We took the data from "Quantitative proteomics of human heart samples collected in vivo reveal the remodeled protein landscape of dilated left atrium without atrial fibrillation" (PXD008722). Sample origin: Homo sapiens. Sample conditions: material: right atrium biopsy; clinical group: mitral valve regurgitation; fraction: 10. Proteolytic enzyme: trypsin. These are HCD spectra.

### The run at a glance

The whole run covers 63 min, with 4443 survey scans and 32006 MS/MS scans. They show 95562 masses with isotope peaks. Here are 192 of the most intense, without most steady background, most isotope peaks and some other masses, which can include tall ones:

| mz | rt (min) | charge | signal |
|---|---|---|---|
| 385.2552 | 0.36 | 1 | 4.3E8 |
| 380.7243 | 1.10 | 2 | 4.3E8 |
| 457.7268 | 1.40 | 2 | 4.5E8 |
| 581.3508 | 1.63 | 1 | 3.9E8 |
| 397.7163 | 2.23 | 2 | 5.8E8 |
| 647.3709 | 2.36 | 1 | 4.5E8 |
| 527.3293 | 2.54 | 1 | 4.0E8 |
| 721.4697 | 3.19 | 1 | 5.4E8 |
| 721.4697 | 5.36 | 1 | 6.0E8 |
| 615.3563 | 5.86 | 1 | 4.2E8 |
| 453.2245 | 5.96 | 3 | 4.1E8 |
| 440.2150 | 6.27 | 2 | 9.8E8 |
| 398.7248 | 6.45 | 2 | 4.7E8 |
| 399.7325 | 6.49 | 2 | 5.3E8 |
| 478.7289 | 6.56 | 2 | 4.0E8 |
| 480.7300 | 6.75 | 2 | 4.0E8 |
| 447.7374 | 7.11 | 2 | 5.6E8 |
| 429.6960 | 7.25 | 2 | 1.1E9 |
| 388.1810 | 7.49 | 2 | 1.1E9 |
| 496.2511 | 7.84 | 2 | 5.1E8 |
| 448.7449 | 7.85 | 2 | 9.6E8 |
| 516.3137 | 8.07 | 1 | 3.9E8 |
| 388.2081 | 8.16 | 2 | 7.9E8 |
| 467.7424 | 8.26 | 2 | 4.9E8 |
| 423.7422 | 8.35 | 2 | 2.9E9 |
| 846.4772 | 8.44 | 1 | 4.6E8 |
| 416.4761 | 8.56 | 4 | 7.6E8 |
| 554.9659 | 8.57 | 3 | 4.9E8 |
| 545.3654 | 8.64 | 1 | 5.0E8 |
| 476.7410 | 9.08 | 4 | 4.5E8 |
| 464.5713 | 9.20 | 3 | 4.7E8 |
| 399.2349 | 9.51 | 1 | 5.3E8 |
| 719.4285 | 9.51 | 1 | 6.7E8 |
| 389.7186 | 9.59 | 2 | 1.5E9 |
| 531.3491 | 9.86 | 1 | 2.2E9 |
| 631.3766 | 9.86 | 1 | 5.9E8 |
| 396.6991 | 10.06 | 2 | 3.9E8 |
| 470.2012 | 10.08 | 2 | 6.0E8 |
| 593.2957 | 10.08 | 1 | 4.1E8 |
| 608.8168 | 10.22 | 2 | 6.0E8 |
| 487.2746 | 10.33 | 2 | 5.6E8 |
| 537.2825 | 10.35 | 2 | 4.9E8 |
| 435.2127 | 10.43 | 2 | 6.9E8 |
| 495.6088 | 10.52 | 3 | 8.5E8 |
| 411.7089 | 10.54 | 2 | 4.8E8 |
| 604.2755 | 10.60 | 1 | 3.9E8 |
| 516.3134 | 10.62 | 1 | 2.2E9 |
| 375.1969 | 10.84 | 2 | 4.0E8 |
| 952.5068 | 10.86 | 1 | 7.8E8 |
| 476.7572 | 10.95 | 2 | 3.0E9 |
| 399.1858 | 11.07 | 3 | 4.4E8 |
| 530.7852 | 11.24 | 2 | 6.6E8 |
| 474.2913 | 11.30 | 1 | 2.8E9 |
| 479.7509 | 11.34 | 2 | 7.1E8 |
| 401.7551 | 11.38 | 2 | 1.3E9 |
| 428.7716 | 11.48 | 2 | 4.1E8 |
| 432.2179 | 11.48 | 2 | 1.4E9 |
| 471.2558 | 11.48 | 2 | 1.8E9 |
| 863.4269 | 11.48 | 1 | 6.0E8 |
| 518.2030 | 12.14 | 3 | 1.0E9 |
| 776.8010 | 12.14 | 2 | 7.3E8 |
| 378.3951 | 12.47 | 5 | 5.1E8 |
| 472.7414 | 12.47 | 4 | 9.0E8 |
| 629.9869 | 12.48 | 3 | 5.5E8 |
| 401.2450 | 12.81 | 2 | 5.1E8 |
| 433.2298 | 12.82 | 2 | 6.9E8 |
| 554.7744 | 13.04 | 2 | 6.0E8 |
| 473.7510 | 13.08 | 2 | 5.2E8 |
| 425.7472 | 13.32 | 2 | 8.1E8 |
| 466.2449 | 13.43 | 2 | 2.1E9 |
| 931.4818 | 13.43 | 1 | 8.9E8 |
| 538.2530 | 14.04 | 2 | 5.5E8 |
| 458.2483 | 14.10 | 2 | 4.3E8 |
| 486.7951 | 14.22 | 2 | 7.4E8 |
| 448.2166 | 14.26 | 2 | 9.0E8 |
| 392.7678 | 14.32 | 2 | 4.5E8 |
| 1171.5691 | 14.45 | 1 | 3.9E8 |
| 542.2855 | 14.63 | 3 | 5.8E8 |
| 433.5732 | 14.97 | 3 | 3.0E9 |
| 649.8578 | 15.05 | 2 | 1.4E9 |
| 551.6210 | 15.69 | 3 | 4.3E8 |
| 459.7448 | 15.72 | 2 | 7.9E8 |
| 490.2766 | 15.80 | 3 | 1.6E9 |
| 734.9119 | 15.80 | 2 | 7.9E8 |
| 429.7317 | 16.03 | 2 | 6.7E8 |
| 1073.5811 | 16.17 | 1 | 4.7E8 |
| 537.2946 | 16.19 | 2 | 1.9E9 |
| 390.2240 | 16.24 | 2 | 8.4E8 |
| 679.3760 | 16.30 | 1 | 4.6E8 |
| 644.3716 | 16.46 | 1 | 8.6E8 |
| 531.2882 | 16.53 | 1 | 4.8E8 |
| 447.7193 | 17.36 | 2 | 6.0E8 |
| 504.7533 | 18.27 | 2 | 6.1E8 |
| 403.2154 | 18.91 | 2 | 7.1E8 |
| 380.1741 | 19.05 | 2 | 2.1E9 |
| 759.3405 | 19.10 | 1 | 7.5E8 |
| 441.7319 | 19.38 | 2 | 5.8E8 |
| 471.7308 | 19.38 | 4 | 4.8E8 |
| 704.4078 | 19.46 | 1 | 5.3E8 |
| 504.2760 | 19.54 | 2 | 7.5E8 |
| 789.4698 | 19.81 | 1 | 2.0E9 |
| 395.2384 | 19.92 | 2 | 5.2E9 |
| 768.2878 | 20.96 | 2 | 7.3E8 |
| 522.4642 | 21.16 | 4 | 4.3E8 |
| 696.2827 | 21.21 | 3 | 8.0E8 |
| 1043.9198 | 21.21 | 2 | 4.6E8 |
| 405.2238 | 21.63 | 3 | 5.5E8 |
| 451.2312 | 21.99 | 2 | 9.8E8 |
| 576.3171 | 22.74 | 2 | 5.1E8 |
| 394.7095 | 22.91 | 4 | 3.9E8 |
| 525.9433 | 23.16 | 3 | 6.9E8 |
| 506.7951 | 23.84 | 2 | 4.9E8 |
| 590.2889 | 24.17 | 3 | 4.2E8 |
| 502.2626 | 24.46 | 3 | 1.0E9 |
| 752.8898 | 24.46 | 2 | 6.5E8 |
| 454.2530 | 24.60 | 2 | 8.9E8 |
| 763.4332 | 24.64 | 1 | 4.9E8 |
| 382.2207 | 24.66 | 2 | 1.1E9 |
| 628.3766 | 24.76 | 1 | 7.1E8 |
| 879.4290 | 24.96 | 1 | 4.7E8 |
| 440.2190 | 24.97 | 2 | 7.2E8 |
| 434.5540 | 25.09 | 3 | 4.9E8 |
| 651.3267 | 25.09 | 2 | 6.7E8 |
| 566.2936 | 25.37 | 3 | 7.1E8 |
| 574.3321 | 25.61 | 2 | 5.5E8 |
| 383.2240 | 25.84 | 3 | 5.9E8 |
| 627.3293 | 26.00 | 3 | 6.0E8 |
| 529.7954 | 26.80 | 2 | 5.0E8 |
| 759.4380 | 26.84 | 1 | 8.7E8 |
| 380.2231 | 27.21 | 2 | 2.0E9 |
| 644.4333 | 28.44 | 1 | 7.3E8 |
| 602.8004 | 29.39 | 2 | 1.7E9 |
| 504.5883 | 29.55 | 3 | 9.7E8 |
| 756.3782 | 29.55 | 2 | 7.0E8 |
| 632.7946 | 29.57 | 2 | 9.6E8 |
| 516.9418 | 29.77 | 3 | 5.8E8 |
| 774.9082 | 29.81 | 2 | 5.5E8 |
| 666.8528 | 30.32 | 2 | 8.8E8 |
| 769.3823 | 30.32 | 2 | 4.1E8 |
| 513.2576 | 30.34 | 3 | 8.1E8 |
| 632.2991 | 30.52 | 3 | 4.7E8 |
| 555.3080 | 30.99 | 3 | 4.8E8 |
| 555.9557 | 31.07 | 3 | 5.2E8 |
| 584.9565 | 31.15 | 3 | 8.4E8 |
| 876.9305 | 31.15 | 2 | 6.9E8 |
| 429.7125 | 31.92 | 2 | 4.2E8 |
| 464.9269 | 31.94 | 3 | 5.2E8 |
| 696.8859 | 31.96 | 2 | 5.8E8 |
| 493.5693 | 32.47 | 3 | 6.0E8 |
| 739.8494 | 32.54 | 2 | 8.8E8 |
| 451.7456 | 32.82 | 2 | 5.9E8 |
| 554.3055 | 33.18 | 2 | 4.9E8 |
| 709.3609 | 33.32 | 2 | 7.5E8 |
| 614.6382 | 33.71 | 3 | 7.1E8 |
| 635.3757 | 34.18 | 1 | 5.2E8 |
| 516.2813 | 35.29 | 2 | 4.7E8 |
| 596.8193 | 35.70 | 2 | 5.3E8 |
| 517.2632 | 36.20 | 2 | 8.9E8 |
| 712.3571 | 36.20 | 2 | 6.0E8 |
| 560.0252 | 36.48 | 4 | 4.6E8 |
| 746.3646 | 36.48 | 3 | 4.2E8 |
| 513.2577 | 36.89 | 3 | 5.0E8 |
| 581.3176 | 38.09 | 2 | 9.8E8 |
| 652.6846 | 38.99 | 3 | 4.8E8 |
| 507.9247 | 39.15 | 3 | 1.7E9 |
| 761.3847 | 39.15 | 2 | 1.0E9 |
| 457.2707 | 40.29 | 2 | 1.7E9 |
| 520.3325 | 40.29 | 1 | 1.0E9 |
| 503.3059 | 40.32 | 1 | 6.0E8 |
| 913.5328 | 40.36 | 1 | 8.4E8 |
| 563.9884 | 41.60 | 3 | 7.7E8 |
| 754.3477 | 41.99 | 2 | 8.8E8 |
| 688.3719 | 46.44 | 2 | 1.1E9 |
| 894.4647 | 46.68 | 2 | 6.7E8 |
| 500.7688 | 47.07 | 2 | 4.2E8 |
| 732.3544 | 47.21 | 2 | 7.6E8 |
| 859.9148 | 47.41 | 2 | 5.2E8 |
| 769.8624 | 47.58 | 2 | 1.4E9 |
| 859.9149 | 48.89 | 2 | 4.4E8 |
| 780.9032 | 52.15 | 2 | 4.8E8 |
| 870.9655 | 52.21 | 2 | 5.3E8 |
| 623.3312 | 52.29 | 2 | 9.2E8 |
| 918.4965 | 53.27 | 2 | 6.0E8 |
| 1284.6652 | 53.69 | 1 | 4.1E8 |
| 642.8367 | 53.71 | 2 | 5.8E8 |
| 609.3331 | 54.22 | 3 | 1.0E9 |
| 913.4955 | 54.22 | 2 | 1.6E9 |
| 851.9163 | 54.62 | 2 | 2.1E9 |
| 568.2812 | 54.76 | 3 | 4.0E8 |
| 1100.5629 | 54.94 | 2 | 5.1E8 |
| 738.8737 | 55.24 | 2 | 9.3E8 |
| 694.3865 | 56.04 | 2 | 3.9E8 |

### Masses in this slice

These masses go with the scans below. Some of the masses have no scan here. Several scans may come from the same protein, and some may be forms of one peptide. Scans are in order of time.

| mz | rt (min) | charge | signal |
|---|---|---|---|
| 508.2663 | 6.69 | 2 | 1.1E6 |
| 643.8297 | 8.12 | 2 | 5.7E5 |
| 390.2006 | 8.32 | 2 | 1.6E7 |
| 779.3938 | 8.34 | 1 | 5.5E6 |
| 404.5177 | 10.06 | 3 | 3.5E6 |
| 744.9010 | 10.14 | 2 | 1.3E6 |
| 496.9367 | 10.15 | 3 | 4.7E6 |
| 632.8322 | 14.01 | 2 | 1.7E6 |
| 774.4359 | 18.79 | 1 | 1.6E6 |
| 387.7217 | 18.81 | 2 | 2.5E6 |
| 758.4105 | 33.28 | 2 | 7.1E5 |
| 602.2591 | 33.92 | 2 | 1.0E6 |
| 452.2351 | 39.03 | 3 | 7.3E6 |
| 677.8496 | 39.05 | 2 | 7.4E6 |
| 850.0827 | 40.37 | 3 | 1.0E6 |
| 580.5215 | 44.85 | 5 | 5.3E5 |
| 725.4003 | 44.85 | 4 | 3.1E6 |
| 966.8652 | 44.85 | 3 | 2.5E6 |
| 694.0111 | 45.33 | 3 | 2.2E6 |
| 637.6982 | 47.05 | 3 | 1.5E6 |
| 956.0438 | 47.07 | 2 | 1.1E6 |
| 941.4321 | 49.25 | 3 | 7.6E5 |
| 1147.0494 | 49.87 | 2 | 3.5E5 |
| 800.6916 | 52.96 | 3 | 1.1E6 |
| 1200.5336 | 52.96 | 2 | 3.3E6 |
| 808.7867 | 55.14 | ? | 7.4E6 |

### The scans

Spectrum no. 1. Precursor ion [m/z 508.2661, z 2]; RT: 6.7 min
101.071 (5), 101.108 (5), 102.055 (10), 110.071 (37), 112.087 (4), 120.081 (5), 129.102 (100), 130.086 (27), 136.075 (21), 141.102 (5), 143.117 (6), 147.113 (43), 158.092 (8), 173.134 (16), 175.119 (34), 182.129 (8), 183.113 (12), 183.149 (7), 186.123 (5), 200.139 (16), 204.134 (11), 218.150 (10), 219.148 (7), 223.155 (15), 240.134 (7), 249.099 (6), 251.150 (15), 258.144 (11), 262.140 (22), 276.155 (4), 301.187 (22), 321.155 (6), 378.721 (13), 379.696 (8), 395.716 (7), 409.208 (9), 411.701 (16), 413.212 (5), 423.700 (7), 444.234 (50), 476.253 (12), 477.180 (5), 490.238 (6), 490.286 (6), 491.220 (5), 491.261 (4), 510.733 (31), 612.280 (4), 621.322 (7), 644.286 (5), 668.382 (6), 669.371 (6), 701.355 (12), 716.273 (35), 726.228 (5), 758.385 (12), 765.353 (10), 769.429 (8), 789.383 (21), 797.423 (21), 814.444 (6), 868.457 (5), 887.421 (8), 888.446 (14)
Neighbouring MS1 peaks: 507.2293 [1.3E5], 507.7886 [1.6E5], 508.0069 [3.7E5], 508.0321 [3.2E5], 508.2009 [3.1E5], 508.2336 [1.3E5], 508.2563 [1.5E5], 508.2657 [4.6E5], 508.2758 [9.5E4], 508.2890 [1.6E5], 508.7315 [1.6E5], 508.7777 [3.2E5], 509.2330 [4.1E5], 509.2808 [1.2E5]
Peptide call: KEHMTLEK (99%)
From: Nesprin-1 (SYNE1, Q8NF91)
Peak identities:
101.071 5 unknown
101.108 5 a1
102.055 10 imm(E)
110.071 37 imm(H)
112.087 4 unknown
120.081 5 unknown
129.102 100 y1-H2O
130.086 27 y1-NH3
136.075 21 unknown
141.102 5 unknown
143.117 6 unknown
147.113 43 y1
158.092 8 unknown
173.134 16 unknown
175.119 34 unknown
182.129 8 unknown
183.113 12 unknown
183.149 7 unknown
186.123 5 unknown
200.139 16 unknown
204.134 11 unknown
218.150 10 unknown
219.148 7 unknown
223.155 15 unknown
240.134 7 b2-H2O
249.099 6 unknown
251.150 15 unknown
258.144 11 b2
262.140 22 unknown
276.155 4 y2
301.187 22 unknown
321.155 6 unknown
378.721 13 unknown
379.696 8 y6++
395.716 7 unknown
409.208 9 unknown
411.701 16 unknown
413.212 5 unknown
423.700 7 unknown
444.234 50 unknown
476.253 12 unknown
477.180 5 unknown
490.238 6 unknown
490.286 6 y4
491.220 5 unknown
491.261 4 unknown
510.733 31 unknown
612.280 4 unknown
621.322 7 y5
644.286 5 unknown
668.382 6 unknown
669.371 6 unknown
701.355 12 unknown
716.273 35 unknown
726.228 5 unknown
758.385 12 y6
765.353 10 unknown
769.429 8 unknown
789.383 21 unknown
797.423 21 unknown
814.444 6 unknown
868.457 5 unknown
887.421 8 y7
888.446 14 unknown

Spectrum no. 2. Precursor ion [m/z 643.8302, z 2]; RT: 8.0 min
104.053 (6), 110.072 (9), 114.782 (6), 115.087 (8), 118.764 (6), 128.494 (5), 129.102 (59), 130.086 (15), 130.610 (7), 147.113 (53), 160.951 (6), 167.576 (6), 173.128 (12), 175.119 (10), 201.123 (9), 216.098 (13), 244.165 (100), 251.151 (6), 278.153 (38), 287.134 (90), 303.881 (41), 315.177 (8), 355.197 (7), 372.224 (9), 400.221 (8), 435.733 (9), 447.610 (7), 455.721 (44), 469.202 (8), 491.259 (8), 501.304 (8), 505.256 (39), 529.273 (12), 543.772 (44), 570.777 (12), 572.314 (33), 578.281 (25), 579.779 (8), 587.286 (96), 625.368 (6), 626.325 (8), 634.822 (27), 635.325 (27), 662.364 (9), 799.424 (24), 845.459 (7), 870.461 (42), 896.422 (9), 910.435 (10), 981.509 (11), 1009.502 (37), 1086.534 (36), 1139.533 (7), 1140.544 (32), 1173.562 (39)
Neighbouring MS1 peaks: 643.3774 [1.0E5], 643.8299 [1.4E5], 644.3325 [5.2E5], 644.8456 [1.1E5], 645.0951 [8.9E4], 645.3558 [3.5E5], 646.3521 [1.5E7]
Peptide call: ISSEAHREVMK (99%)
From: Xaa-Pro dipeptidase (PEPD, P12955)
Peak identities:
104.053 6 imm(M)
110.072 9 imm(H)
114.782 6 unknown
115.087 8 unknown
118.764 6 unknown
128.494 5 unknown
129.102 59 y1-H2O
130.086 15 y1-NH3
130.610 7 unknown
147.113 53 y1
160.951 6 unknown
167.576 6 unknown
173.128 12 a2
175.119 10 unknown
201.123 9 b2
216.098 13 unknown
244.165 100 unknown
251.151 6 unknown
278.153 38 y2
287.134 90 unknown
303.881 41 unknown
315.177 8 unknown
355.197 7 unknown
372.224 9 unknown
400.221 8 unknown
435.733 9 y7++
447.610 7 unknown
455.721 44 b8++
469.202 8 unknown
491.259 8 unknown
501.304 8 unknown
505.256 39 b9++
529.273 12 unknown
543.772 44 y9++
570.777 12 b10++
572.314 33 unknown
578.281 25 y10-H2O++
579.779 8 unknown
587.286 96 y10++
625.368 6 unknown
626.325 8 unknown
634.822 27 precursor-H2O++
635.325 27 precursor-H2O++ isotope
662.364 9 y5
799.424 24 y6
845.459 7 unknown
870.461 42 y7
896.422 9 unknown
910.435 10 b8
981.509 11 a9
1009.502 37 b9
1086.534 36 y9
1139.533 7 unknown
1140.544 32 b10
1173.562 39 y10

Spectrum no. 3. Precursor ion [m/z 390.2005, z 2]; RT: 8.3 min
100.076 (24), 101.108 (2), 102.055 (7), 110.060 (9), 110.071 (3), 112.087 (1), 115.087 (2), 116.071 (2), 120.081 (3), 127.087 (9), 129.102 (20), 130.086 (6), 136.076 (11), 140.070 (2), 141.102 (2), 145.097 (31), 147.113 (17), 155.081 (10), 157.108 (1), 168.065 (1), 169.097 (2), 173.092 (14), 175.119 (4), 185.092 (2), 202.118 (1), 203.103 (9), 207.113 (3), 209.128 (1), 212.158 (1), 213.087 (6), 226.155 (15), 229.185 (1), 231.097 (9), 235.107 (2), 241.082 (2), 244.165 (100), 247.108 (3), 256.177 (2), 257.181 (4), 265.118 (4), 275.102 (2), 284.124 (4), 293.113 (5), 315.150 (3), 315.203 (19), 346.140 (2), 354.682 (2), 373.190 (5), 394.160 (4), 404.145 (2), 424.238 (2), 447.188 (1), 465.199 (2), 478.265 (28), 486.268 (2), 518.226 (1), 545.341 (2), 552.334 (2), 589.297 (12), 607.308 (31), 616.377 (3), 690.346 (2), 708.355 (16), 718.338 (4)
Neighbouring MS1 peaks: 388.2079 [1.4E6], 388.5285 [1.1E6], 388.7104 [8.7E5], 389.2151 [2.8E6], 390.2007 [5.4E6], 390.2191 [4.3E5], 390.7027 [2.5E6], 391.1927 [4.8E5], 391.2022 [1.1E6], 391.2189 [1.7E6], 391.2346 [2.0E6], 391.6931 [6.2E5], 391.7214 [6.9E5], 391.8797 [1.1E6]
Peptide call: ATEYAPK (99%)
From: Small ribosomal subunit protein mS31 (MRPS31, Q92665)
Peak identities:
100.076 24 unknown
101.108 2 imm(K)
102.055 7 imm(E)
110.060 9 unknown
110.071 3 unknown
112.087 1 unknown
115.087 2 unknown
116.071 2 unknown
120.081 3 unknown
127.087 9 unknown
129.102 20 y1-H2O
130.086 6 y1-NH3
136.076 11 imm(Y)
140.070 2 unknown
141.102 2 int(AP-CO)
145.097 31 a2
147.113 17 y1
155.081 10 b2-H2O
157.108 1 unknown
168.065 1 unknown
169.097 2 int(AP)
173.092 14 b2
175.119 4 unknown
185.092 2 unknown
202.118 1 unknown
203.103 9 int(TE-CO)
207.113 3 int(YA-CO)
209.128 1 unknown
212.158 1 unknown
213.087 6 int(TE-H2O)
226.155 15 y2-H2O
229.185 1 unknown
231.097 9 int(TE)
235.107 2 int(YA)
241.082 2 unknown
244.165 100 y2
247.108 3 unknown
256.177 2 unknown
257.181 4 unknown
265.118 4 int(EY-CO)
275.102 2 int(EY-H2O)
284.124 4 b3-H2O
293.113 5 int(EY)
315.150 3 unknown
315.203 19 y3
346.140 2 unknown
354.682 2 y6++
373.190 5 unknown
394.160 4 int(TEY)
404.145 2 unknown
424.238 2 unknown
447.188 1 b4-H2O
465.199 2 b4
478.265 28 y4
486.268 2 unknown
518.226 1 b5-H2O
545.341 2 unknown
552.334 2 unknown
589.297 12 y5-H2O
607.308 31 y5
616.377 3 unknown
690.346 2 y6-H2O
708.355 16 y6
718.338 4 unknown

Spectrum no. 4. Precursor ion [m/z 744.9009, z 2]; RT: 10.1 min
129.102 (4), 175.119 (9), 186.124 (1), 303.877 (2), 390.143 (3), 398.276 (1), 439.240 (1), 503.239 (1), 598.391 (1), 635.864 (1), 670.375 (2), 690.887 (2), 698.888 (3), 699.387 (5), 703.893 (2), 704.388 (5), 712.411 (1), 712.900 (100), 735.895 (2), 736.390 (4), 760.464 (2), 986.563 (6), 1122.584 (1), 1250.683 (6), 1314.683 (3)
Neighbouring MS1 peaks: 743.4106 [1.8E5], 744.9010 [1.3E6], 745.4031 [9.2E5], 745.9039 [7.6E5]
Peptide call: AM[Oxidation]QRPETAATLKR (90%)
From: Small ribosomal subunit protein bS6m (MRPS6, P82932)
Peak identities:
129.102 4 unknown
175.119 9 y1
186.124 1 unknown
303.877 2 unknown
390.143 3 unknown
398.276 1 unknown
439.240 1 b4-CH4SO
503.239 1 b4
598.391 1 unknown
635.864 1 y11++
670.375 2 unknown
690.887 2 unknown
698.888 3 unknown
699.387 5 unknown
703.893 2 unknown
704.388 5 unknown
712.411 1 unknown
712.900 100 precursor-CH4SO++
735.895 2 precursor-H2O++
736.390 4 precursor-NH3++
760.464 2 y7
986.563 6 y9
1122.584 1 b11-CH4SO
1250.683 6 b12-CH4SO
1314.683 3 b12

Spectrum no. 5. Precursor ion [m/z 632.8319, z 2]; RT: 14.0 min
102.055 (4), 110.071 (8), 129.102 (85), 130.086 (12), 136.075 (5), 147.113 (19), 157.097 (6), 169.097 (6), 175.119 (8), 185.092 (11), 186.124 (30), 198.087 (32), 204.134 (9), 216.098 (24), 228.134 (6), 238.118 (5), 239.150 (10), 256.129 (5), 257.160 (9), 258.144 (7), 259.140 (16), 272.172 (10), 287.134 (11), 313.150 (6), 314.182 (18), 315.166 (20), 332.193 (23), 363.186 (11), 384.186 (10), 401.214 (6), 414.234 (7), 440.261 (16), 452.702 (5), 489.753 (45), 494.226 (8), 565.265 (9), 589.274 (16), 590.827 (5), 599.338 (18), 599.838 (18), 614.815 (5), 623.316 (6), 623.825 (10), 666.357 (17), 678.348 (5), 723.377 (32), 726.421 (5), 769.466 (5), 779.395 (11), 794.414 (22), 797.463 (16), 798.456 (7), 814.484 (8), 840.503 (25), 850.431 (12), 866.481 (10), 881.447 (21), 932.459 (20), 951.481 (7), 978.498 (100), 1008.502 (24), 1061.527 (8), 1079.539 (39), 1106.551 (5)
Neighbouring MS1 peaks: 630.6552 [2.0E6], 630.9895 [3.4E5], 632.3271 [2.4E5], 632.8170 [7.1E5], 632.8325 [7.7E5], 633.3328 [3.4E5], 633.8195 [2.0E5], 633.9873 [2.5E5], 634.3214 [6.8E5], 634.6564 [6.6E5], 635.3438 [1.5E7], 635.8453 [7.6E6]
Peptide call: GKAGTATLAMSEK (99%)
From: VPS35 endosomal protein-sorting factor-like (VPS35L, Q7Z3J2)
Peak identities:
102.055 4 imm(E)
110.071 8 unknown
129.102 85 y1-H2O
130.086 12 y1-NH3
136.075 5 unknown
147.113 19 y1
157.097 6 unknown
169.097 6 b2-NH3
175.119 8 unknown
185.092 11 unknown
186.124 30 b2
198.087 32 unknown
204.134 9 unknown
216.098 24 unknown
228.134 6 unknown
238.118 5 unknown
239.150 10 b3-H2O
256.129 5 unknown
257.160 9 b3
258.144 7 y2-H2O
259.140 16 unknown
272.172 10 unknown
287.134 11 unknown
313.150 6 unknown
314.182 18 b4
315.166 20 unknown
332.193 23 unknown
363.186 11 y3
384.186 10 unknown
401.214 6 unknown
414.234 7 unknown
440.261 16 unknown
452.702 5 unknown
489.753 45 unknown
494.226 8 y4
565.265 9 y5
589.274 16 unknown
590.827 5 unknown
599.338 18 unknown
599.838 18 unknown
614.815 5 unknown
623.316 6 unknown
623.825 10 precursor-H2O++
666.357 17 unknown
678.348 5 y6
723.377 32 unknown
726.421 5 unknown
769.466 5 unknown
779.395 11 y7
794.414 22 unknown
797.463 16 unknown
798.456 7 unknown
814.484 8 unknown
840.503 25 unknown
850.431 12 y8
866.481 10 unknown
881.447 21 unknown
932.459 20 unknown
951.481 7 y9
978.498 100 unknown
1008.502 24 y10
1061.527 8 y11-H2O
1079.539 39 y11
1106.551 5 unknown

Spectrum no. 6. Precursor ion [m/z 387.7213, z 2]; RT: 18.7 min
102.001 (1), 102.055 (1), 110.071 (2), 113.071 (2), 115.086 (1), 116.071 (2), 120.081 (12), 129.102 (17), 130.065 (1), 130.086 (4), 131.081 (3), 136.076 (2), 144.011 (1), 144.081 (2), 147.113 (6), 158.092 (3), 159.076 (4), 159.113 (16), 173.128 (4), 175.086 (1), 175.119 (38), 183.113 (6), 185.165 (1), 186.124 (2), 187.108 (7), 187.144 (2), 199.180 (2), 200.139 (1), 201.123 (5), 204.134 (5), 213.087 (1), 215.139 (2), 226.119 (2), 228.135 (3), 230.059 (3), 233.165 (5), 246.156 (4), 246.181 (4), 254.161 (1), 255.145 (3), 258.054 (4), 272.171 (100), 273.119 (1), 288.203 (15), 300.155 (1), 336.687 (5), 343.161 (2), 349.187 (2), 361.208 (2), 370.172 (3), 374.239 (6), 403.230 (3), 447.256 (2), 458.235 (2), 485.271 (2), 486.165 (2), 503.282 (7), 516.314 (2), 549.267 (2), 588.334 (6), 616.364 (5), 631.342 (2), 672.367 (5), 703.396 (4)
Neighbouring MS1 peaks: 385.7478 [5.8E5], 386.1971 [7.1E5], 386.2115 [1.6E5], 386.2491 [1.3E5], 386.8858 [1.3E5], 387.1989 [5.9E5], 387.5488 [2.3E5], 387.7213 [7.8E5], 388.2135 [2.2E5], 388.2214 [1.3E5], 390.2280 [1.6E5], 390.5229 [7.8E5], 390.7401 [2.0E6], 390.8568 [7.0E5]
Peptide call: ASIEGLGK (90%)
From: Cilia- and flagella-associated protein 418 (CFAP418, Q96NL8)
Peak identities:
102.001 1 unknown
102.055 1 imm(E)
110.071 2 unknown
113.071 2 unknown
115.086 1 unknown
116.071 2 unknown
120.081 12 unknown
129.102 17 y1-H2O
130.065 1 unknown
130.086 4 y1-NH3
131.081 3 a2
136.076 2 unknown
144.011 1 unknown
144.081 2 unknown
147.113 6 y1
158.092 3 unknown
159.076 4 b2
159.113 16 unknown
173.128 4 unknown
175.086 1 unknown
175.119 38 unknown
183.113 6 unknown
185.165 1 unknown
186.124 2 y2-H2O
187.108 7 y2-NH3
187.144 2 unknown
199.180 2 unknown
200.139 1 unknown
201.123 5 unknown
204.134 5 y2
213.087 1 unknown
215.139 2 unknown
226.119 2 unknown
228.135 3 unknown
230.059 3 unknown
233.165 5 unknown
246.156 4 unknown
246.181 4 unknown
254.161 1 unknown
255.145 3 unknown
258.054 4 unknown
272.171 100 unknown
273.119 1 unknown
288.203 15 unknown
300.155 1 unknown
336.687 5 unknown
343.161 2 unknown
349.187 2 unknown
361.208 2 unknown
370.172 3 unknown
374.239 6 y4
403.230 3 unknown
447.256 2 unknown
458.235 2 unknown
485.271 2 y5-H2O
486.165 2 unknown
503.282 7 y5
516.314 2 unknown
549.267 2 unknown
588.334 6 unknown
616.364 5 y6
631.342 2 unknown
672.367 5 unknown
703.396 4 y7

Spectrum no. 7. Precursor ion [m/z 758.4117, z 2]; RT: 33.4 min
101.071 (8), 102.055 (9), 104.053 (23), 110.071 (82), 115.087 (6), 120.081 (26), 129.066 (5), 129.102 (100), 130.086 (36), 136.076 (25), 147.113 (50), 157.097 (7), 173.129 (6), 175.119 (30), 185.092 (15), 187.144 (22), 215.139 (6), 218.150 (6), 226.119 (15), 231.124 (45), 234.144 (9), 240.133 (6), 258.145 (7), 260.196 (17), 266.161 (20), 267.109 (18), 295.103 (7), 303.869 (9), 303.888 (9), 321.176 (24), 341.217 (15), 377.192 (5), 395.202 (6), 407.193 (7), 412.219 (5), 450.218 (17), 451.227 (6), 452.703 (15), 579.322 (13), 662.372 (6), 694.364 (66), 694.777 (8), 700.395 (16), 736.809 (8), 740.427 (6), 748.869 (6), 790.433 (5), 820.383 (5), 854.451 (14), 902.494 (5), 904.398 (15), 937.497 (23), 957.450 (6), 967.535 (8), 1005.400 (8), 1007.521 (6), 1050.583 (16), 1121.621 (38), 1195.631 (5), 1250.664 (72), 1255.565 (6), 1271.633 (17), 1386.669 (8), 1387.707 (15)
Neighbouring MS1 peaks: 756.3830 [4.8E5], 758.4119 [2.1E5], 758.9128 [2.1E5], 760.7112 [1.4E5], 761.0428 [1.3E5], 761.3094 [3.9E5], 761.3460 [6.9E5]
Peptide call: KHEALFQLVESSK (99%)
From: Nostrin (NOSTRIN, Q8IVI9)
Peak identities:
101.071 8 imm(Q)
102.055 9 imm(E)
104.053 23 unknown
110.071 82 imm(H)
115.087 6 unknown
120.081 26 imm(F)
129.066 5 unknown
129.102 100 y1-H2O
130.086 36 y1-NH3
136.076 25 unknown
147.113 50 y1
157.097 7 unknown
173.129 6 unknown
175.119 30 unknown
185.092 15 unknown
187.144 22 unknown
215.139 6 unknown
218.150 6 unknown
226.119 15 unknown
231.124 45 unknown
234.144 9 y2
240.133 6 unknown
258.145 7 unknown
260.196 17 unknown
266.161 20 b2
267.109 18 int(HE)
295.103 7 unknown
303.869 9 unknown
303.888 9 unknown
321.176 24 y3
341.217 15 int(QLV)
377.192 5 b3-H2O
395.202 6 b3
407.193 7 unknown
412.219 5 unknown
450.218 17 y4
451.227 6 int(HEAL)
452.703 15 unknown
579.322 13 b5
662.372 6 y6
694.364 66 y12++
694.777 8 unknown
700.395 16 unknown
736.809 8 unknown
740.427 6 unknown
748.869 6 unknown
790.433 5 y7
820.383 5 unknown
854.451 14 b7
902.494 5 unknown
904.398 15 unknown
937.497 23 y8
957.450 6 unknown
967.535 8 b8
1005.400 8 unknown
1007.521 6 unknown
1050.583 16 y9
1121.621 38 y10
1195.631 5 unknown
1250.664 72 y11
1255.565 6 unknown
1271.633 17 unknown
1386.669 8 unknown
1387.707 15 y12

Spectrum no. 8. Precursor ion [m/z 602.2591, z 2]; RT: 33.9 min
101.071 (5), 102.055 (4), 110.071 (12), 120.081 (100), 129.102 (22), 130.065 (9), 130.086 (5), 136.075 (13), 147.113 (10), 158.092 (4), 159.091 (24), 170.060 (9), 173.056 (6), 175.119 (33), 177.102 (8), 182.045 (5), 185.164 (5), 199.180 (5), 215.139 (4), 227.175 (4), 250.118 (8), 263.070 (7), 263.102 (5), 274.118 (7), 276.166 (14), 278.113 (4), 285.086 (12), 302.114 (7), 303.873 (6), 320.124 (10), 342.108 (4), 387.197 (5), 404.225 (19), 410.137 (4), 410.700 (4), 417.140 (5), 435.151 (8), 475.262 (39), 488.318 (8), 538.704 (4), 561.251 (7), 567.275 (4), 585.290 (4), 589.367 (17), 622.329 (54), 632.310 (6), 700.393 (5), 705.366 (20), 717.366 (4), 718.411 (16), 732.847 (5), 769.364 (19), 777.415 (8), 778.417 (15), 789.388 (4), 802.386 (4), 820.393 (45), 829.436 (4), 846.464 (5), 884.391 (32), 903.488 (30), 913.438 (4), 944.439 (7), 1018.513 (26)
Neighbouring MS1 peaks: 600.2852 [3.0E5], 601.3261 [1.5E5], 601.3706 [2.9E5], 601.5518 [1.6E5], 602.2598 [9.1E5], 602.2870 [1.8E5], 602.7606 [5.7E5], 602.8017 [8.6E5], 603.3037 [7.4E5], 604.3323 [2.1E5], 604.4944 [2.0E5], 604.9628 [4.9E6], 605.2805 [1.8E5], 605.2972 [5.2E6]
Peptide call: DGFDM[Oxidation]FAQTR (99%)
From: TOM1-like protein 2 (TOM1L2, Q6ZVM7)
Peak identities:
101.071 5 imm(Q)
102.055 4 unknown
110.071 12 unknown
120.081 100 imm(F)
129.102 22 unknown
130.065 9 unknown
130.086 5 unknown
136.075 13 unknown
147.113 10 unknown
158.092 4 y1-NH3
159.091 24 unknown
170.060 9 unknown
173.056 6 b2
175.119 33 y1
177.102 8 unknown
182.045 5 unknown
185.164 5 unknown
199.180 5 unknown
215.139 4 unknown
227.175 4 unknown
250.118 8 unknown
263.070 7 int(DM[Oxidation])
263.102 5 int(FD)
274.118 7 unknown
276.166 14 y2
278.113 4 unknown
285.086 12 unknown
302.114 7 b3-H2O
303.873 6 unknown
320.124 10 b3
342.108 4 unknown
387.197 5 y3-NH3
404.225 19 y3
410.137 4 int(FDM[Oxidation])
410.700 4 unknown
417.140 5 b4-H2O
435.151 8 b4
475.262 39 y4
488.318 8 unknown
538.704 4 unknown
561.251 7 unknown
567.275 4 unknown
585.290 4 unknown
589.367 17 unknown
622.329 54 y5
632.310 6 unknown
700.393 5 unknown
705.366 20 y6-CH4SO
717.366 4 unknown
718.411 16 unknown
732.847 5 unknown
769.364 19 y6
777.415 8 unknown
778.417 15 unknown
789.388 4 unknown
802.386 4 unknown
820.393 45 y7-CH4SO
829.436 4 unknown
846.464 5 unknown
884.391 32 y7
903.488 30 unknown
913.438 4 unknown
944.439 7 unknown
1018.513 26 unknown
Likely also present: WDGQETTLVR/2 at m/z 602.80, with y4 = 488.32, y5 = 589.37, y6 = 718.41, y7 = 846.46, y8 = 903.49, y9 = 1018.51

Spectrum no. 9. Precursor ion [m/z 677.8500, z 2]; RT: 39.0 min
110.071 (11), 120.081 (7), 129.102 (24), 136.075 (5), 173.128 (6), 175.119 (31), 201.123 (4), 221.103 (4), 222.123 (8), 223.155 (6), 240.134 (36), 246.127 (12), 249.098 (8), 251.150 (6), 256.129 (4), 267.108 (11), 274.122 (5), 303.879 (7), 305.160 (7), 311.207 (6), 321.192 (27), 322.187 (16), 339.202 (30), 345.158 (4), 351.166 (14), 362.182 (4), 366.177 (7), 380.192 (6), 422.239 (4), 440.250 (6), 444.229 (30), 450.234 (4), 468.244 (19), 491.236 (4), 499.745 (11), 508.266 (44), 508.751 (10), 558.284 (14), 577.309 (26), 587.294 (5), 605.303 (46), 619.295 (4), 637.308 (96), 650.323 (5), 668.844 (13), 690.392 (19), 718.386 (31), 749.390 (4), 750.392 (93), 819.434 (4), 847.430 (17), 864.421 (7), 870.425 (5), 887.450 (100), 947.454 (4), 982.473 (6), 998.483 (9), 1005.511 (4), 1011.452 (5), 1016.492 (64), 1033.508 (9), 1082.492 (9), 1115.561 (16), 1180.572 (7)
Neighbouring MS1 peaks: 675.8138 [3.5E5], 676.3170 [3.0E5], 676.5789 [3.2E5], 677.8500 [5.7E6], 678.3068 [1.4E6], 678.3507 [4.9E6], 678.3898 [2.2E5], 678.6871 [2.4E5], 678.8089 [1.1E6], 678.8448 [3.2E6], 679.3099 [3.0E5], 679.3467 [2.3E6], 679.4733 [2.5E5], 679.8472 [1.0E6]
Peptide call: [Gln->pyro-Glu]-QKVEHIEWFR (99%)
From: Small ribosomal subunit protein mS31 (MRPS31, Q92665)
Peak identities:
110.071 11 imm(H)
120.081 7 imm(F)
129.102 24 unknown
136.075 5 unknown
173.128 6 unknown
175.119 31 y1
201.123 4 unknown
221.103 4 unknown
222.123 8 b2-H2O
223.155 6 int(HI-CO)
240.134 36 b2
246.127 12 unknown
249.098 8 int(EH-H2O)
251.150 6 int(HI)
256.129 4 unknown
267.108 11 int(EH)
274.122 5 unknown
303.879 7 unknown
305.160 7 y2-NH3
311.207 6 a3
321.192 27 b3-H2O
322.187 16 y2
339.202 30 b3
345.158 4 unknown
351.166 14 unknown
362.182 4 int(EHI-H2O)
366.177 7 int(VEH)
380.192 6 int(EHI)
422.239 4 unknown
440.250 6 a4
444.229 30 y6++
450.234 4 b4-H2O
468.244 19 b4
491.236 4 y3-NH3
499.745 11 y7-H2O++
508.266 44 y3
508.751 10 y7++
558.284 14 y8++
577.309 26 a5
587.294 5 b5-H2O
605.303 46 b5
619.295 4 y4-H2O
637.308 96 y4
650.323 5 unknown
668.844 13 precursor-H2O++
690.392 19 a6
718.386 31 b6
749.390 4 unknown
750.392 93 y5
819.434 4 a7
847.430 17 b7
864.421 7 unknown
870.425 5 y6-NH3
887.450 100 y6
947.454 4 unknown
982.473 6 unknown
998.483 9 y7-H2O
1005.511 4 a8
1011.452 5 unknown
1016.492 64 y7
1033.508 9 b8
1082.492 9 unknown
1115.561 16 y8
1180.572 7 b9

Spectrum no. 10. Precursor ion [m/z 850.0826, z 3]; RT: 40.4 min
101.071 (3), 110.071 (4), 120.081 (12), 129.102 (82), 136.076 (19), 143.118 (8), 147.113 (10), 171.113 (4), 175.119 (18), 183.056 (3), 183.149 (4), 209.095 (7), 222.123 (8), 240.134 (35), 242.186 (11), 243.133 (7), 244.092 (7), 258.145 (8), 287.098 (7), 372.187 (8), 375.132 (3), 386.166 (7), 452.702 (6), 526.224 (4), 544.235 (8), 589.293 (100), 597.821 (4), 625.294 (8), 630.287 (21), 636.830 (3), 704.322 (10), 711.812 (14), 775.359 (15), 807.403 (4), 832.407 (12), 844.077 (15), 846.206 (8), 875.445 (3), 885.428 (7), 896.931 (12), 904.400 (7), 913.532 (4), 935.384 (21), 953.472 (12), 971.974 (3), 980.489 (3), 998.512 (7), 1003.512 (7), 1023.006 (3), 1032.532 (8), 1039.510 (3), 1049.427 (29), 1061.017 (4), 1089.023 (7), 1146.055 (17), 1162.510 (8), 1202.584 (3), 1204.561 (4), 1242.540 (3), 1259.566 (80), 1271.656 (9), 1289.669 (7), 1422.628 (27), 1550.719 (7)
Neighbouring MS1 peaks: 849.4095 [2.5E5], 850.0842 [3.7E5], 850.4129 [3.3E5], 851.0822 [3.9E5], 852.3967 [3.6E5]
Peptide call: EKNGDVIELKYPLNC[Carbamidomethyl]ADPTSER (99%)
From: Tyrosine-protein phosphatase non-receptor type 11 (PTPN11, Q06124)
Peak identities:
101.071 3 unknown
110.071 4 unknown
120.081 12 unknown
129.102 82 unknown
136.076 19 imm(Y)
143.118 8 unknown
147.113 10 unknown
171.113 4 unknown
175.119 18 y1
183.056 3 unknown
183.149 4 unknown
209.095 7 unknown
222.123 8 unknown
240.134 35 b2-H2O
242.186 11 int(LK)
243.133 7 int(IE)
244.092 7 unknown
258.145 8 b2
287.098 7 int(NGD)
372.187 8 b3
375.132 3 unknown
386.166 7 int(NGDV)
452.702 6 unknown
526.224 4 b5-H2O
544.235 8 b5
589.293 100 y5
597.821 4 unknown
625.294 8 b6-H2O
630.287 21 y11++
636.830 3 b11-NH3++
704.322 10 y6
711.812 14 y12++
775.359 15 y7
807.403 4 unknown
832.407 12 y14++
844.077 15 precursor-H2O+++
846.206 8 unknown
875.445 3 unknown
885.428 7 b8
896.931 12 y15++
904.400 7 unknown
913.532 4 unknown
935.384 21 y8
953.472 12 y16++
971.974 3 b17-NH3++
980.489 3 b17++
998.512 7 b9
1003.512 7 unknown
1023.006 3 unknown
1032.532 8 unknown
1039.510 3 unknown
1049.427 29 y9
1061.017 4 unknown
1089.023 7 y19++
1146.055 17 y20++
1162.510 8 y10
1202.584 3 unknown
1204.561 4 unknown
1242.540 3 y11-NH3
1259.566 80 y11
1271.656 9 b11-H2O
1289.669 7 b11
1422.628 27 y12
1550.719 7 y13

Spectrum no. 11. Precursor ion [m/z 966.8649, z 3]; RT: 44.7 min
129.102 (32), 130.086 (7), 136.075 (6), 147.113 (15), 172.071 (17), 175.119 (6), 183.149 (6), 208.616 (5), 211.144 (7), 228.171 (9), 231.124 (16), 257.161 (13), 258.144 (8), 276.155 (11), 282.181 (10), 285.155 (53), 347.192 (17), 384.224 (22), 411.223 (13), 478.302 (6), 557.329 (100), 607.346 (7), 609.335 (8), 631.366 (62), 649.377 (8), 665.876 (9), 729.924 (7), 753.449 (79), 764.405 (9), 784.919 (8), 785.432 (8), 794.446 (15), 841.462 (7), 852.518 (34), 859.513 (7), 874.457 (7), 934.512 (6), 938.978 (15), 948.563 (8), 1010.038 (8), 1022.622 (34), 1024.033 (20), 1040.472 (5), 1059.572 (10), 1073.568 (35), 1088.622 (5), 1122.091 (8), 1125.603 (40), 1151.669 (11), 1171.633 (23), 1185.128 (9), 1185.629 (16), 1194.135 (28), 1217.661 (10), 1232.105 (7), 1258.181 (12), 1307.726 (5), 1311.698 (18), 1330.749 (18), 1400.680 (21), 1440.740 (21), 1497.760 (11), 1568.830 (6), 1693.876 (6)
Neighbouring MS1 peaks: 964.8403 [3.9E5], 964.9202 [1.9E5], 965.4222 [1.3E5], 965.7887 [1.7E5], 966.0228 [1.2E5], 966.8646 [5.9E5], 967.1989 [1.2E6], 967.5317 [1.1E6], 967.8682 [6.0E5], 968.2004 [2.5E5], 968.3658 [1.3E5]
Peptide call: GNIVKHPLTQELKEC[Carbamidomethyl]EGIVPVPLAEK (99%)
From: Small ribosomal subunit protein bS6m (MRPS6, P82932)
Peak identities:
129.102 32 y1-H2O
130.086 7 y1-NH3
136.075 6 unknown
147.113 15 y1
172.071 17 b2
175.119 6 unknown
183.149 6 int(PL-CO)
208.616 5 unknown
211.144 7 int(PL)
228.171 9 int(VK)
231.124 16 unknown
257.161 13 a3
258.144 8 y2-H2O
276.155 11 y2
282.181 10 int(PLA)
285.155 53 b3
347.192 17 y3
384.224 22 b4
411.223 13 int(PLAE)
478.302 6 int(PVPLA)
557.329 100 y5
607.346 7 int(PVPLAE)
609.335 8 b11++
631.366 62 b6-H2O
649.377 8 b6
665.876 9 b12++
729.924 7 b13++
753.449 79 y7
764.405 9 unknown
784.919 8 y14++
785.432 8 unknown
794.446 15 b14++
841.462 7 y15++
852.518 34 y8
859.513 7 b8
874.457 7 b15++
934.512 6 unknown
938.978 15 b16++
948.563 8 unknown
1010.038 8 unknown
1022.622 34 y10
1024.033 20 b18++
1040.472 5 unknown
1059.572 10 unknown
1073.568 35 b19++
1088.622 5 b10
1122.091 8 b20++
1125.603 40 y20++
1151.669 11 y11
1171.633 23 b21++
1185.128 9 y21-H2O++
1185.629 16 y21-NH3++
1194.135 28 y21++
1217.661 10 b11
1232.105 7 unknown
1258.181 12 y22++
1307.726 5 y23++
1311.698 18 y12
1330.749 18 b12
1400.680 21 unknown
1440.740 21 y13
1497.760 11 unknown
1568.830 6 y14
1693.876 6 unknown

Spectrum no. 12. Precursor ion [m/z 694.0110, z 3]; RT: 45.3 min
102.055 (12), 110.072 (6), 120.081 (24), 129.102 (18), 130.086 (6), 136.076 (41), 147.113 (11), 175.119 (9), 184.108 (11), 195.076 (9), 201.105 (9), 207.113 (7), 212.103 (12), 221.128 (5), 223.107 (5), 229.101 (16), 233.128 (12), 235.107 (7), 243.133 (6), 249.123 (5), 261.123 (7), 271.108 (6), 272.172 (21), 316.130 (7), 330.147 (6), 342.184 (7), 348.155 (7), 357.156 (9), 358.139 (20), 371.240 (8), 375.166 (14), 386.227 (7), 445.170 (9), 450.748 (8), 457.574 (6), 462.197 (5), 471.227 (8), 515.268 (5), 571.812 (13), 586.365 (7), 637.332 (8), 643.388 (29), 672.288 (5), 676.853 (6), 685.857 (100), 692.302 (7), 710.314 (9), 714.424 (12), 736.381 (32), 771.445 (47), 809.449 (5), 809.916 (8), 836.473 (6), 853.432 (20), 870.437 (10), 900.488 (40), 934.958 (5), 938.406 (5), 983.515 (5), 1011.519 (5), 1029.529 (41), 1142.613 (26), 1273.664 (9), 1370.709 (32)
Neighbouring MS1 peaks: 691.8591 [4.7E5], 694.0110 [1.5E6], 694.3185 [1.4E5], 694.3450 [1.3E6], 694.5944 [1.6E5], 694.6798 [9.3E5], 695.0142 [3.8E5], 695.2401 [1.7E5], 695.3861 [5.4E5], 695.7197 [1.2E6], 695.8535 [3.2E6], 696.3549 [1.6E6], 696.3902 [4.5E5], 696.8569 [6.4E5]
Peptide call: NPYSFTPMLEEGAGSKVPR (99%)
From: Pyridine nucleotide-disulfide oxidoreductase domain-containing protein 2 (PYROXD2, Q8N2H3)
Peak identities:
102.055 12 imm(E)
110.072 6 unknown
120.081 24 imm(F)
129.102 18 unknown
130.086 6 unknown
136.076 41 imm(Y)
147.113 11 unknown
175.119 9 y1
184.108 11 a2
195.076 9 b2-NH3
201.105 9 int(PM-CO)
207.113 7 int(SF-CO)
212.103 12 b2
221.128 5 int(FT-CO)
223.107 5 unknown
229.101 16 int(PM)
233.128 12 int(PY-CO)
235.107 7 int(SF)
243.133 6 int(LE)
249.123 5 int(FT)
261.123 7 int(PY)
271.108 6 unknown
272.172 21 y2
316.130 7 unknown
330.147 6 int(TPM)
342.184 7 int(PML)
348.155 7 int(PYS)
357.156 9 b3-H2O
358.139 20 b3-NH3
371.240 8 y3
375.166 14 b3
386.227 7 y8++
445.170 9 b4-NH3
450.748 8 y9++
457.574 6 unknown
462.197 5 b4
471.227 8 int(PMLE)
515.268 5 y10++
571.812 13 y11++
586.365 7 y5
637.332 8 y12++
643.388 29 y6
672.288 5 unknown
676.853 6 y13-H2O++
685.857 100 y13++
692.302 7 b6-H2O
710.314 9 b6
714.424 12 y7
736.381 32 y14++
771.445 47 y8
809.449 5 unknown
809.916 8 y15++
836.473 6 unknown
853.432 20 y16++
870.437 10 unknown
900.488 40 y9
934.958 5 y17++
938.406 5 b8
983.515 5 unknown
1011.519 5 y10-H2O
1029.529 41 y10
1142.613 26 y11
1273.664 9 y12
1370.709 32 y13

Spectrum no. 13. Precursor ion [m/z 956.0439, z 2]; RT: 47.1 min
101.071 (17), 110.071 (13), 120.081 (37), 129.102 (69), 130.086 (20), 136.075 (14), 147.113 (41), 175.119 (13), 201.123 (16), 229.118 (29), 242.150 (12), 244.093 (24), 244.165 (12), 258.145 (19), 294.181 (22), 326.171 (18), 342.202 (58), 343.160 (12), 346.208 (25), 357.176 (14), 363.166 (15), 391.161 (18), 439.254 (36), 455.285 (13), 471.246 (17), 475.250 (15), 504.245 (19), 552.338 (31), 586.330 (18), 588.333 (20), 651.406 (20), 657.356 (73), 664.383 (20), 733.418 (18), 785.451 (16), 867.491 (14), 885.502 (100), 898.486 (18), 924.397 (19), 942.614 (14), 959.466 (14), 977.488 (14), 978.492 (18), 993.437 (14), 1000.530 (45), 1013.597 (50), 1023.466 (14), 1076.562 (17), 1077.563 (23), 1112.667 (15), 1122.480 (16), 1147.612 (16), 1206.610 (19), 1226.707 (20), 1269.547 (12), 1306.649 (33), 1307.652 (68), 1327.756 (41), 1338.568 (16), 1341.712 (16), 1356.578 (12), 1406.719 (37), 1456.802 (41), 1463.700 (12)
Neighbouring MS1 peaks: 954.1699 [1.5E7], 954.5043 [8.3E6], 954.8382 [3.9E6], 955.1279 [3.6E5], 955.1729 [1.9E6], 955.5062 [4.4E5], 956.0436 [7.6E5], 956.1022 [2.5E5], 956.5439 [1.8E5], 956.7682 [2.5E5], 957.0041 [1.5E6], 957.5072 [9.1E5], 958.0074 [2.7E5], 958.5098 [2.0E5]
Peptide call: LDIIETNVKPSILEAQK (99%)
From: Elongator complex protein 1 (ELP1, O95163)
Peak identities:
101.071 17 imm(Q)
110.071 13 unknown
120.081 37 unknown
129.102 69 y1-H2O
130.086 20 y1-NH3
136.075 14 unknown
147.113 41 y1
175.119 13 unknown
201.123 16 a2
229.118 29 b2
242.150 12 unknown
244.093 24 unknown
244.165 12 unknown
258.145 19 y2-NH3
294.181 22 unknown
326.171 18 unknown
342.202 58 b3
343.160 12 unknown
346.208 25 y3
357.176 14 unknown
363.166 15 unknown
391.161 18 unknown
439.254 36 unknown
455.285 13 b4
471.246 17 int(DIIE)
475.250 15 y4
504.245 19 unknown
552.338 31 unknown
586.330 18 unknown
588.333 20 y5
651.406 20 unknown
657.356 73 unknown
664.383 20 y12++
733.418 18 unknown
785.451 16 y14++
867.491 14 y8-H2O
885.502 100 y8
898.486 18 b8
924.397 19 unknown
942.614 14 unknown
959.466 14 unknown
977.488 14 unknown
978.492 18 unknown
993.437 14 unknown
1000.530 45 unknown
1013.597 50 y9
1023.466 14 unknown
1076.562 17 unknown
1077.563 23 unknown
1112.667 15 y10
1122.480 16 unknown
1147.612 16 unknown
1206.610 19 unknown
1226.707 20 y11
1269.547 12 unknown
1306.649 33 unknown
1307.652 68 unknown
1327.756 41 y12
1338.568 16 unknown
1341.712 16 unknown
1356.578 12 unknown
1406.719 37 unknown
1456.802 41 y13
1463.700 12 unknown

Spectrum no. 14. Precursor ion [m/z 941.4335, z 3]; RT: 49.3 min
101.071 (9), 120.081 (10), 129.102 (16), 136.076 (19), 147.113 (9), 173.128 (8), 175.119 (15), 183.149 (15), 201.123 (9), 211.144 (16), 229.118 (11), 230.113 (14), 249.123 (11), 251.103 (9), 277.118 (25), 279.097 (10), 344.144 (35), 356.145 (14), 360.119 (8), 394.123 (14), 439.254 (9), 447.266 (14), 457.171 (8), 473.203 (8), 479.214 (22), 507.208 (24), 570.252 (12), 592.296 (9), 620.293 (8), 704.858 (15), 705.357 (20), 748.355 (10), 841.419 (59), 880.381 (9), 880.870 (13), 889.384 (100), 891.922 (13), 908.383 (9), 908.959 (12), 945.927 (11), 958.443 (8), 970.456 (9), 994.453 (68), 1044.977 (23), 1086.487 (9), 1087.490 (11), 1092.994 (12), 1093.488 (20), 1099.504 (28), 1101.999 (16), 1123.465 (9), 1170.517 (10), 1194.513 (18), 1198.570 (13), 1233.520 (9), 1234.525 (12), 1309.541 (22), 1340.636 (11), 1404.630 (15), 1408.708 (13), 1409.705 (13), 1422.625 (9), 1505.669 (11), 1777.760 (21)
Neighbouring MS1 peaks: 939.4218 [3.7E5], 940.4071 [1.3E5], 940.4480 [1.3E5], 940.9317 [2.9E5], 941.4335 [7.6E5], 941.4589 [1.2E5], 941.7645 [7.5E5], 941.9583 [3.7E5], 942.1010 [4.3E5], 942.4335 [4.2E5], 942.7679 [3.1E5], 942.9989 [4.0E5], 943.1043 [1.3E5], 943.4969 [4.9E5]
Peptide call: LDDYLNTPLPEEIDANTC[Carbamidomethyl]GEDKGSR (99%)
From: Chloride intracellular channel protein 5 (CLIC5, Q9NZA1)
Peak identities:
101.071 9 unknown
120.081 10 unknown
129.102 16 unknown
136.076 19 imm(Y)
147.113 9 unknown
173.128 8 unknown
175.119 15 y1
183.149 15 int(PL-CO)
201.123 9 a2
211.144 16 int(PL)
229.118 11 b2
230.113 14 unknown
249.123 11 unknown
251.103 9 int(DY-CO)
277.118 25 unknown
279.097 10 int(DY)
344.144 35 b3
356.145 14 int(PEE)
360.119 8 unknown
394.123 14 int(DDY)
439.254 9 unknown
447.266 14 y4
457.171 8 unknown
473.203 8 unknown
479.214 22 a4
507.208 24 b4
570.252 12 unknown
592.296 9 a5
620.293 8 b5
704.858 15 unknown
705.357 20 unknown
748.355 10 y7
841.419 59 unknown
880.381 9 y16-H2O++
880.870 13 y16-NH3++
889.384 100 y16++
891.922 13 unknown
908.383 9 y8
908.959 12 unknown
945.927 11 y17++
958.443 8 unknown
970.456 9 unknown
994.453 68 y18++
1044.977 23 y19++
1086.487 9 unknown
1087.490 11 unknown
1092.994 12 y20-H2O++
1093.488 20 y20-NH3++
1099.504 28 unknown
1101.999 16 y20++
1123.465 9 unknown
1170.517 10 unknown
1194.513 18 y11
1198.570 13 unknown
1233.520 9 unknown
1234.525 12 unknown
1309.541 22 y12
1340.636 11 unknown
1404.630 15 unknown
1408.708 13 unknown
1409.705 13 unknown
1422.625 9 y13
1505.669 11 unknown
1777.760 21 y16

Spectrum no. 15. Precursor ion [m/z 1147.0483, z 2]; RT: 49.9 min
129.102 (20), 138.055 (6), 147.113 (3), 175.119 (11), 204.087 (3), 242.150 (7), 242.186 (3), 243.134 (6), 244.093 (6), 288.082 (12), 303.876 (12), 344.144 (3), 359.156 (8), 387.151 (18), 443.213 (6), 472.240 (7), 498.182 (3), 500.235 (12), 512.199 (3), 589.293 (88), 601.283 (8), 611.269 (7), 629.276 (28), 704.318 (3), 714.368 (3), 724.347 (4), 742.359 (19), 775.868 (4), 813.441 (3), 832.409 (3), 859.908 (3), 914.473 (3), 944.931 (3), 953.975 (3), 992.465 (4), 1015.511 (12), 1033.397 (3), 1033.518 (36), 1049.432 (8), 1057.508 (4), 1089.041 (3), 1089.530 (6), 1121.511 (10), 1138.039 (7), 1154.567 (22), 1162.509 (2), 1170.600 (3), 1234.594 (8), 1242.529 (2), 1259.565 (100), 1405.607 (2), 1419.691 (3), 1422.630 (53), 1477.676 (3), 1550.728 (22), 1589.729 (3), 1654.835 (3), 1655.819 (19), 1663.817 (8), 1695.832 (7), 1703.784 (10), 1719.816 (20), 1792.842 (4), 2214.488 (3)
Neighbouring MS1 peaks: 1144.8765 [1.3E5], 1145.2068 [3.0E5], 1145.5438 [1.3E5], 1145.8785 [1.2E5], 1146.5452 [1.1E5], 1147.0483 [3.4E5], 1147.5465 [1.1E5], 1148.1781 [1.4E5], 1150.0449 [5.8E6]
Peptide call: N[Deamidated]GDVIELKYPLNC[Carbamidomethyl]ADPTSER at M+1 (90%)
From: Tyrosine-protein phosphatase non-receptor type 11 (PTPN11, Q06124)
Peak identities:
129.102 20 unknown
138.055 6 unknown
147.113 3 unknown
175.119 11 y1
204.087 3 unknown
242.150 7 unknown
242.186 3 int(LK)
243.134 6 int(IE)
244.093 6 unknown
288.082 12 b3
303.876 12 unknown
344.144 3 unknown
359.156 8 a4
387.151 18 b4
443.213 6 unknown
472.240 7 a5
498.182 3 unknown
500.235 12 b5
512.199 3 unknown
589.293 88 y5
601.283 8 a6
611.269 7 b6-H2O
629.276 28 b6
704.318 3 y6
714.368 3 a7
724.347 4 b7-H2O
742.359 19 b7
775.868 4 y13++
813.441 3 unknown
832.409 3 y14++
859.908 3 unknown
914.473 3 unknown
944.931 3 unknown
953.975 3 unknown
992.465 4 unknown
1015.511 12 b9-H2O
1033.397 3 unknown
1033.518 36 b9
1049.432 8 y9
1057.508 4 unknown
1089.041 3 y19++
1089.530 6 unknown
1121.511 10 unknown
1138.039 7 precursor-NH3++
1154.567 22 unknown
1162.509 2 y10
1170.600 3 unknown
1234.594 8 unknown
1242.529 2 y11-NH3
1259.565 100 y11
1405.607 2 y12-NH3
1419.691 3 unknown
1422.630 53 y12
1477.676 3 unknown
1550.728 22 y13
1589.729 3 unknown
1654.835 3 unknown
1655.819 19 unknown
1663.817 8 y14
1695.832 7 unknown
1703.784 10 b15
1719.816 20 unknown
1792.842 4 y15
2214.488 3 unknown

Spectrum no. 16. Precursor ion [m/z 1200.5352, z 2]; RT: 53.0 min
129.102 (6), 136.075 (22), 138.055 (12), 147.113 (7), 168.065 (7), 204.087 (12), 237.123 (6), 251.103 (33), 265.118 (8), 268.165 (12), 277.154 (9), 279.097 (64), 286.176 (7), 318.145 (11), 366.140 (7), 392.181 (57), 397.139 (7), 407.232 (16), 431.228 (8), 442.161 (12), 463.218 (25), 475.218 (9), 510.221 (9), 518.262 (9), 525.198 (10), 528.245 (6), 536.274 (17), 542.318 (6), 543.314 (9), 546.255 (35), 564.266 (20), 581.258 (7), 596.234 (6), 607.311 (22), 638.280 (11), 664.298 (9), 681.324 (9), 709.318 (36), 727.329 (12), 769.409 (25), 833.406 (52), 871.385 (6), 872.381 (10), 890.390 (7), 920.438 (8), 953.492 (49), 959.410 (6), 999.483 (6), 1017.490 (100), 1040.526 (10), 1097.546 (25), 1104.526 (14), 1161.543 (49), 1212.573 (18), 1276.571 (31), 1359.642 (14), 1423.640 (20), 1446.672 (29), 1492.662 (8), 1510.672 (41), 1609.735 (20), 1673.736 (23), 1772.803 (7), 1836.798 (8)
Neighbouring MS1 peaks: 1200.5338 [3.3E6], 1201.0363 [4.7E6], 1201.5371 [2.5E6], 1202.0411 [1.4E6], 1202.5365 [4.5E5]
Peptide call: DYLATYYSFDGSPSPEAEM[Oxidation]LK (99%)
From: Indolethylamine N-methyltransferase (INMT, O95050)
Peak identities:
129.102 6 y1-H2O
136.075 22 imm(Y)
138.055 12 unknown
147.113 7 y1
168.065 7 unknown
204.087 12 unknown
237.123 6 int(TY-CO)
251.103 33 a2
265.118 8 int(TY)
268.165 12 int(LAT-H2O)
277.154 9 int(YL)
279.097 64 b2
286.176 7 int(LAT)
318.145 11 unknown
366.140 7 unknown
392.181 57 b3
397.139 7 unknown
407.232 16 y3
431.228 8 unknown
442.161 12 unknown
463.218 25 b4
475.218 9 unknown
510.221 9 unknown
518.262 9 y4-H2O
525.198 10 unknown
528.245 6 unknown
536.274 17 y4
542.318 6 unknown
543.314 9 y5-CH4SO
546.255 35 b5-H2O
564.266 20 b5
581.258 7 unknown
596.234 6 unknown
607.311 22 y5
638.280 11 unknown
664.298 9 unknown
681.324 9 unknown
709.318 36 b6-H2O
727.329 12 b6
769.409 25 y7-CH4SO
833.406 52 y7
871.385 6 unknown
872.381 10 b7-H2O
890.390 7 b7
920.438 8 y8
953.492 49 y9-CH4SO
959.410 6 b8-H2O
999.483 6 y9-H2O
1017.490 100 y9
1040.526 10 y10-CH4SO
1097.546 25 y11-CH4SO
1104.526 14 y10
1161.543 49 y11
1212.573 18 y12-CH4SO
1276.571 31 y12
1359.642 14 y13-CH4SO
1423.640 20 y13
1446.672 29 y14-CH4SO
1492.662 8 y14-H2O
1510.672 41 y14
1609.735 20 y15-CH4SO
1673.736 23 y15
1772.803 7 y16-CH4SO
1836.798 8 y16

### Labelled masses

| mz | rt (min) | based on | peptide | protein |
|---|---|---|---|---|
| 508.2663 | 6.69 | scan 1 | KEHMTLEK | SYNE1 |
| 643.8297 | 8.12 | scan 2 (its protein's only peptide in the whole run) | ISSEAHREVMK | PEPD (rests on one peptide) |
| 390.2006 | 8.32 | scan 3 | ATEYAPK | MRPS31 |
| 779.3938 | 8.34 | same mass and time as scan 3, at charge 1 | ATEYAPK | MRPS31 |
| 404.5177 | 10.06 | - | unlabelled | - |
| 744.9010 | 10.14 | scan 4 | AM[Oxidation]QRPETAATLKR | MRPS6 |
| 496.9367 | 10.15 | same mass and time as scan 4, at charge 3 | AM[Oxidation]QRPETAATLKR | MRPS6 |
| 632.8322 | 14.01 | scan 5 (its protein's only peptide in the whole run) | GKAGTATLAMSEK | VPS35L (rests on one peptide) |
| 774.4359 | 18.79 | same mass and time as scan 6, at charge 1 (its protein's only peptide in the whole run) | ASIEGLGK | CFAP418 (rests on one peptide) |
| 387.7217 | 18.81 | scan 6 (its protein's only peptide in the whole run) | ASIEGLGK | CFAP418 (rests on one peptide) |
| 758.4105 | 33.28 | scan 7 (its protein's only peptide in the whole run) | KHEALFQLVESSK | NOSTRIN (rests on one peptide) |
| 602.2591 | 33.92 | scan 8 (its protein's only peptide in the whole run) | DGFDM[Oxidation]FAQTR | TOM1L2 (rests on one peptide) |
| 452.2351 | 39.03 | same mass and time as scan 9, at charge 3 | [Gln->pyro-Glu]-QKVEHIEWFR | MRPS31 |
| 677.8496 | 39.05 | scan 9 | [Gln->pyro-Glu]-QKVEHIEWFR | MRPS31 |
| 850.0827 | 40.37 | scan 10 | EKNGDVIELKYPLNC[Carbamidomethyl]ADPTSER | PTPN11 |
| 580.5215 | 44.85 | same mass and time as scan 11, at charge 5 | GNIVKHPLTQELKEC[Carbamidomethyl]EGIVPVPLAEK | MRPS6 |
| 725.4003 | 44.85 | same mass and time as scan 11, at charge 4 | GNIVKHPLTQELKEC[Carbamidomethyl]EGIVPVPLAEK | MRPS6 |
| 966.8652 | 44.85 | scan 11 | GNIVKHPLTQELKEC[Carbamidomethyl]EGIVPVPLAEK | MRPS6 |
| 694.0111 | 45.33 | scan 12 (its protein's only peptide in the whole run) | NPYSFTPMLEEGAGSKVPR | PYROXD2 (rests on one peptide) |
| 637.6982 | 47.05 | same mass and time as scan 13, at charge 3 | LDIIETNVKPSILEAQK | ELP1 |
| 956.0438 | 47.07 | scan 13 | LDIIETNVKPSILEAQK | ELP1 |
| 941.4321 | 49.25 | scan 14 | LDDYLNTPLPEEIDANTC[Carbamidomethyl]GEDKGSR | CLIC5 |
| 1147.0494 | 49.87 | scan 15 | N[Deamidated]GDVIELKYPLNC[Carbamidomethyl]ADPTSER at M+1 | PTPN11 |
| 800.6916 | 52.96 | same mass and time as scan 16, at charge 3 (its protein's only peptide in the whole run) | DYLATYYSFDGSPSPEAEM[Oxidation]LK | INMT (rests on one peptide) |
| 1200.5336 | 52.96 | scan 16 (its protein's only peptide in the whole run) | DYLATYYSFDGSPSPEAEM[Oxidation]LK | INMT (rests on one peptide) |
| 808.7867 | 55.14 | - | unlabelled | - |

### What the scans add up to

- Scans 3 and 9: 2 peptides of Small ribosomal subunit protein mS31 (MRPS31, Q92665). These scans cover residues 139-145 and 368-377 of its 395 residues.
- Scans 4 and 11: 2 peptides of Small ribosomal subunit protein bS6m (MRPS6, P82932). These scans cover residues 12-24 and 91-116 of its 125 residues.
- Scans 10 and 15: 2 peptides of Tyrosine-protein phosphatase non-receptor type 11 (PTPN11, Q06124). These scans cover residues 90-111 of its 593 residues.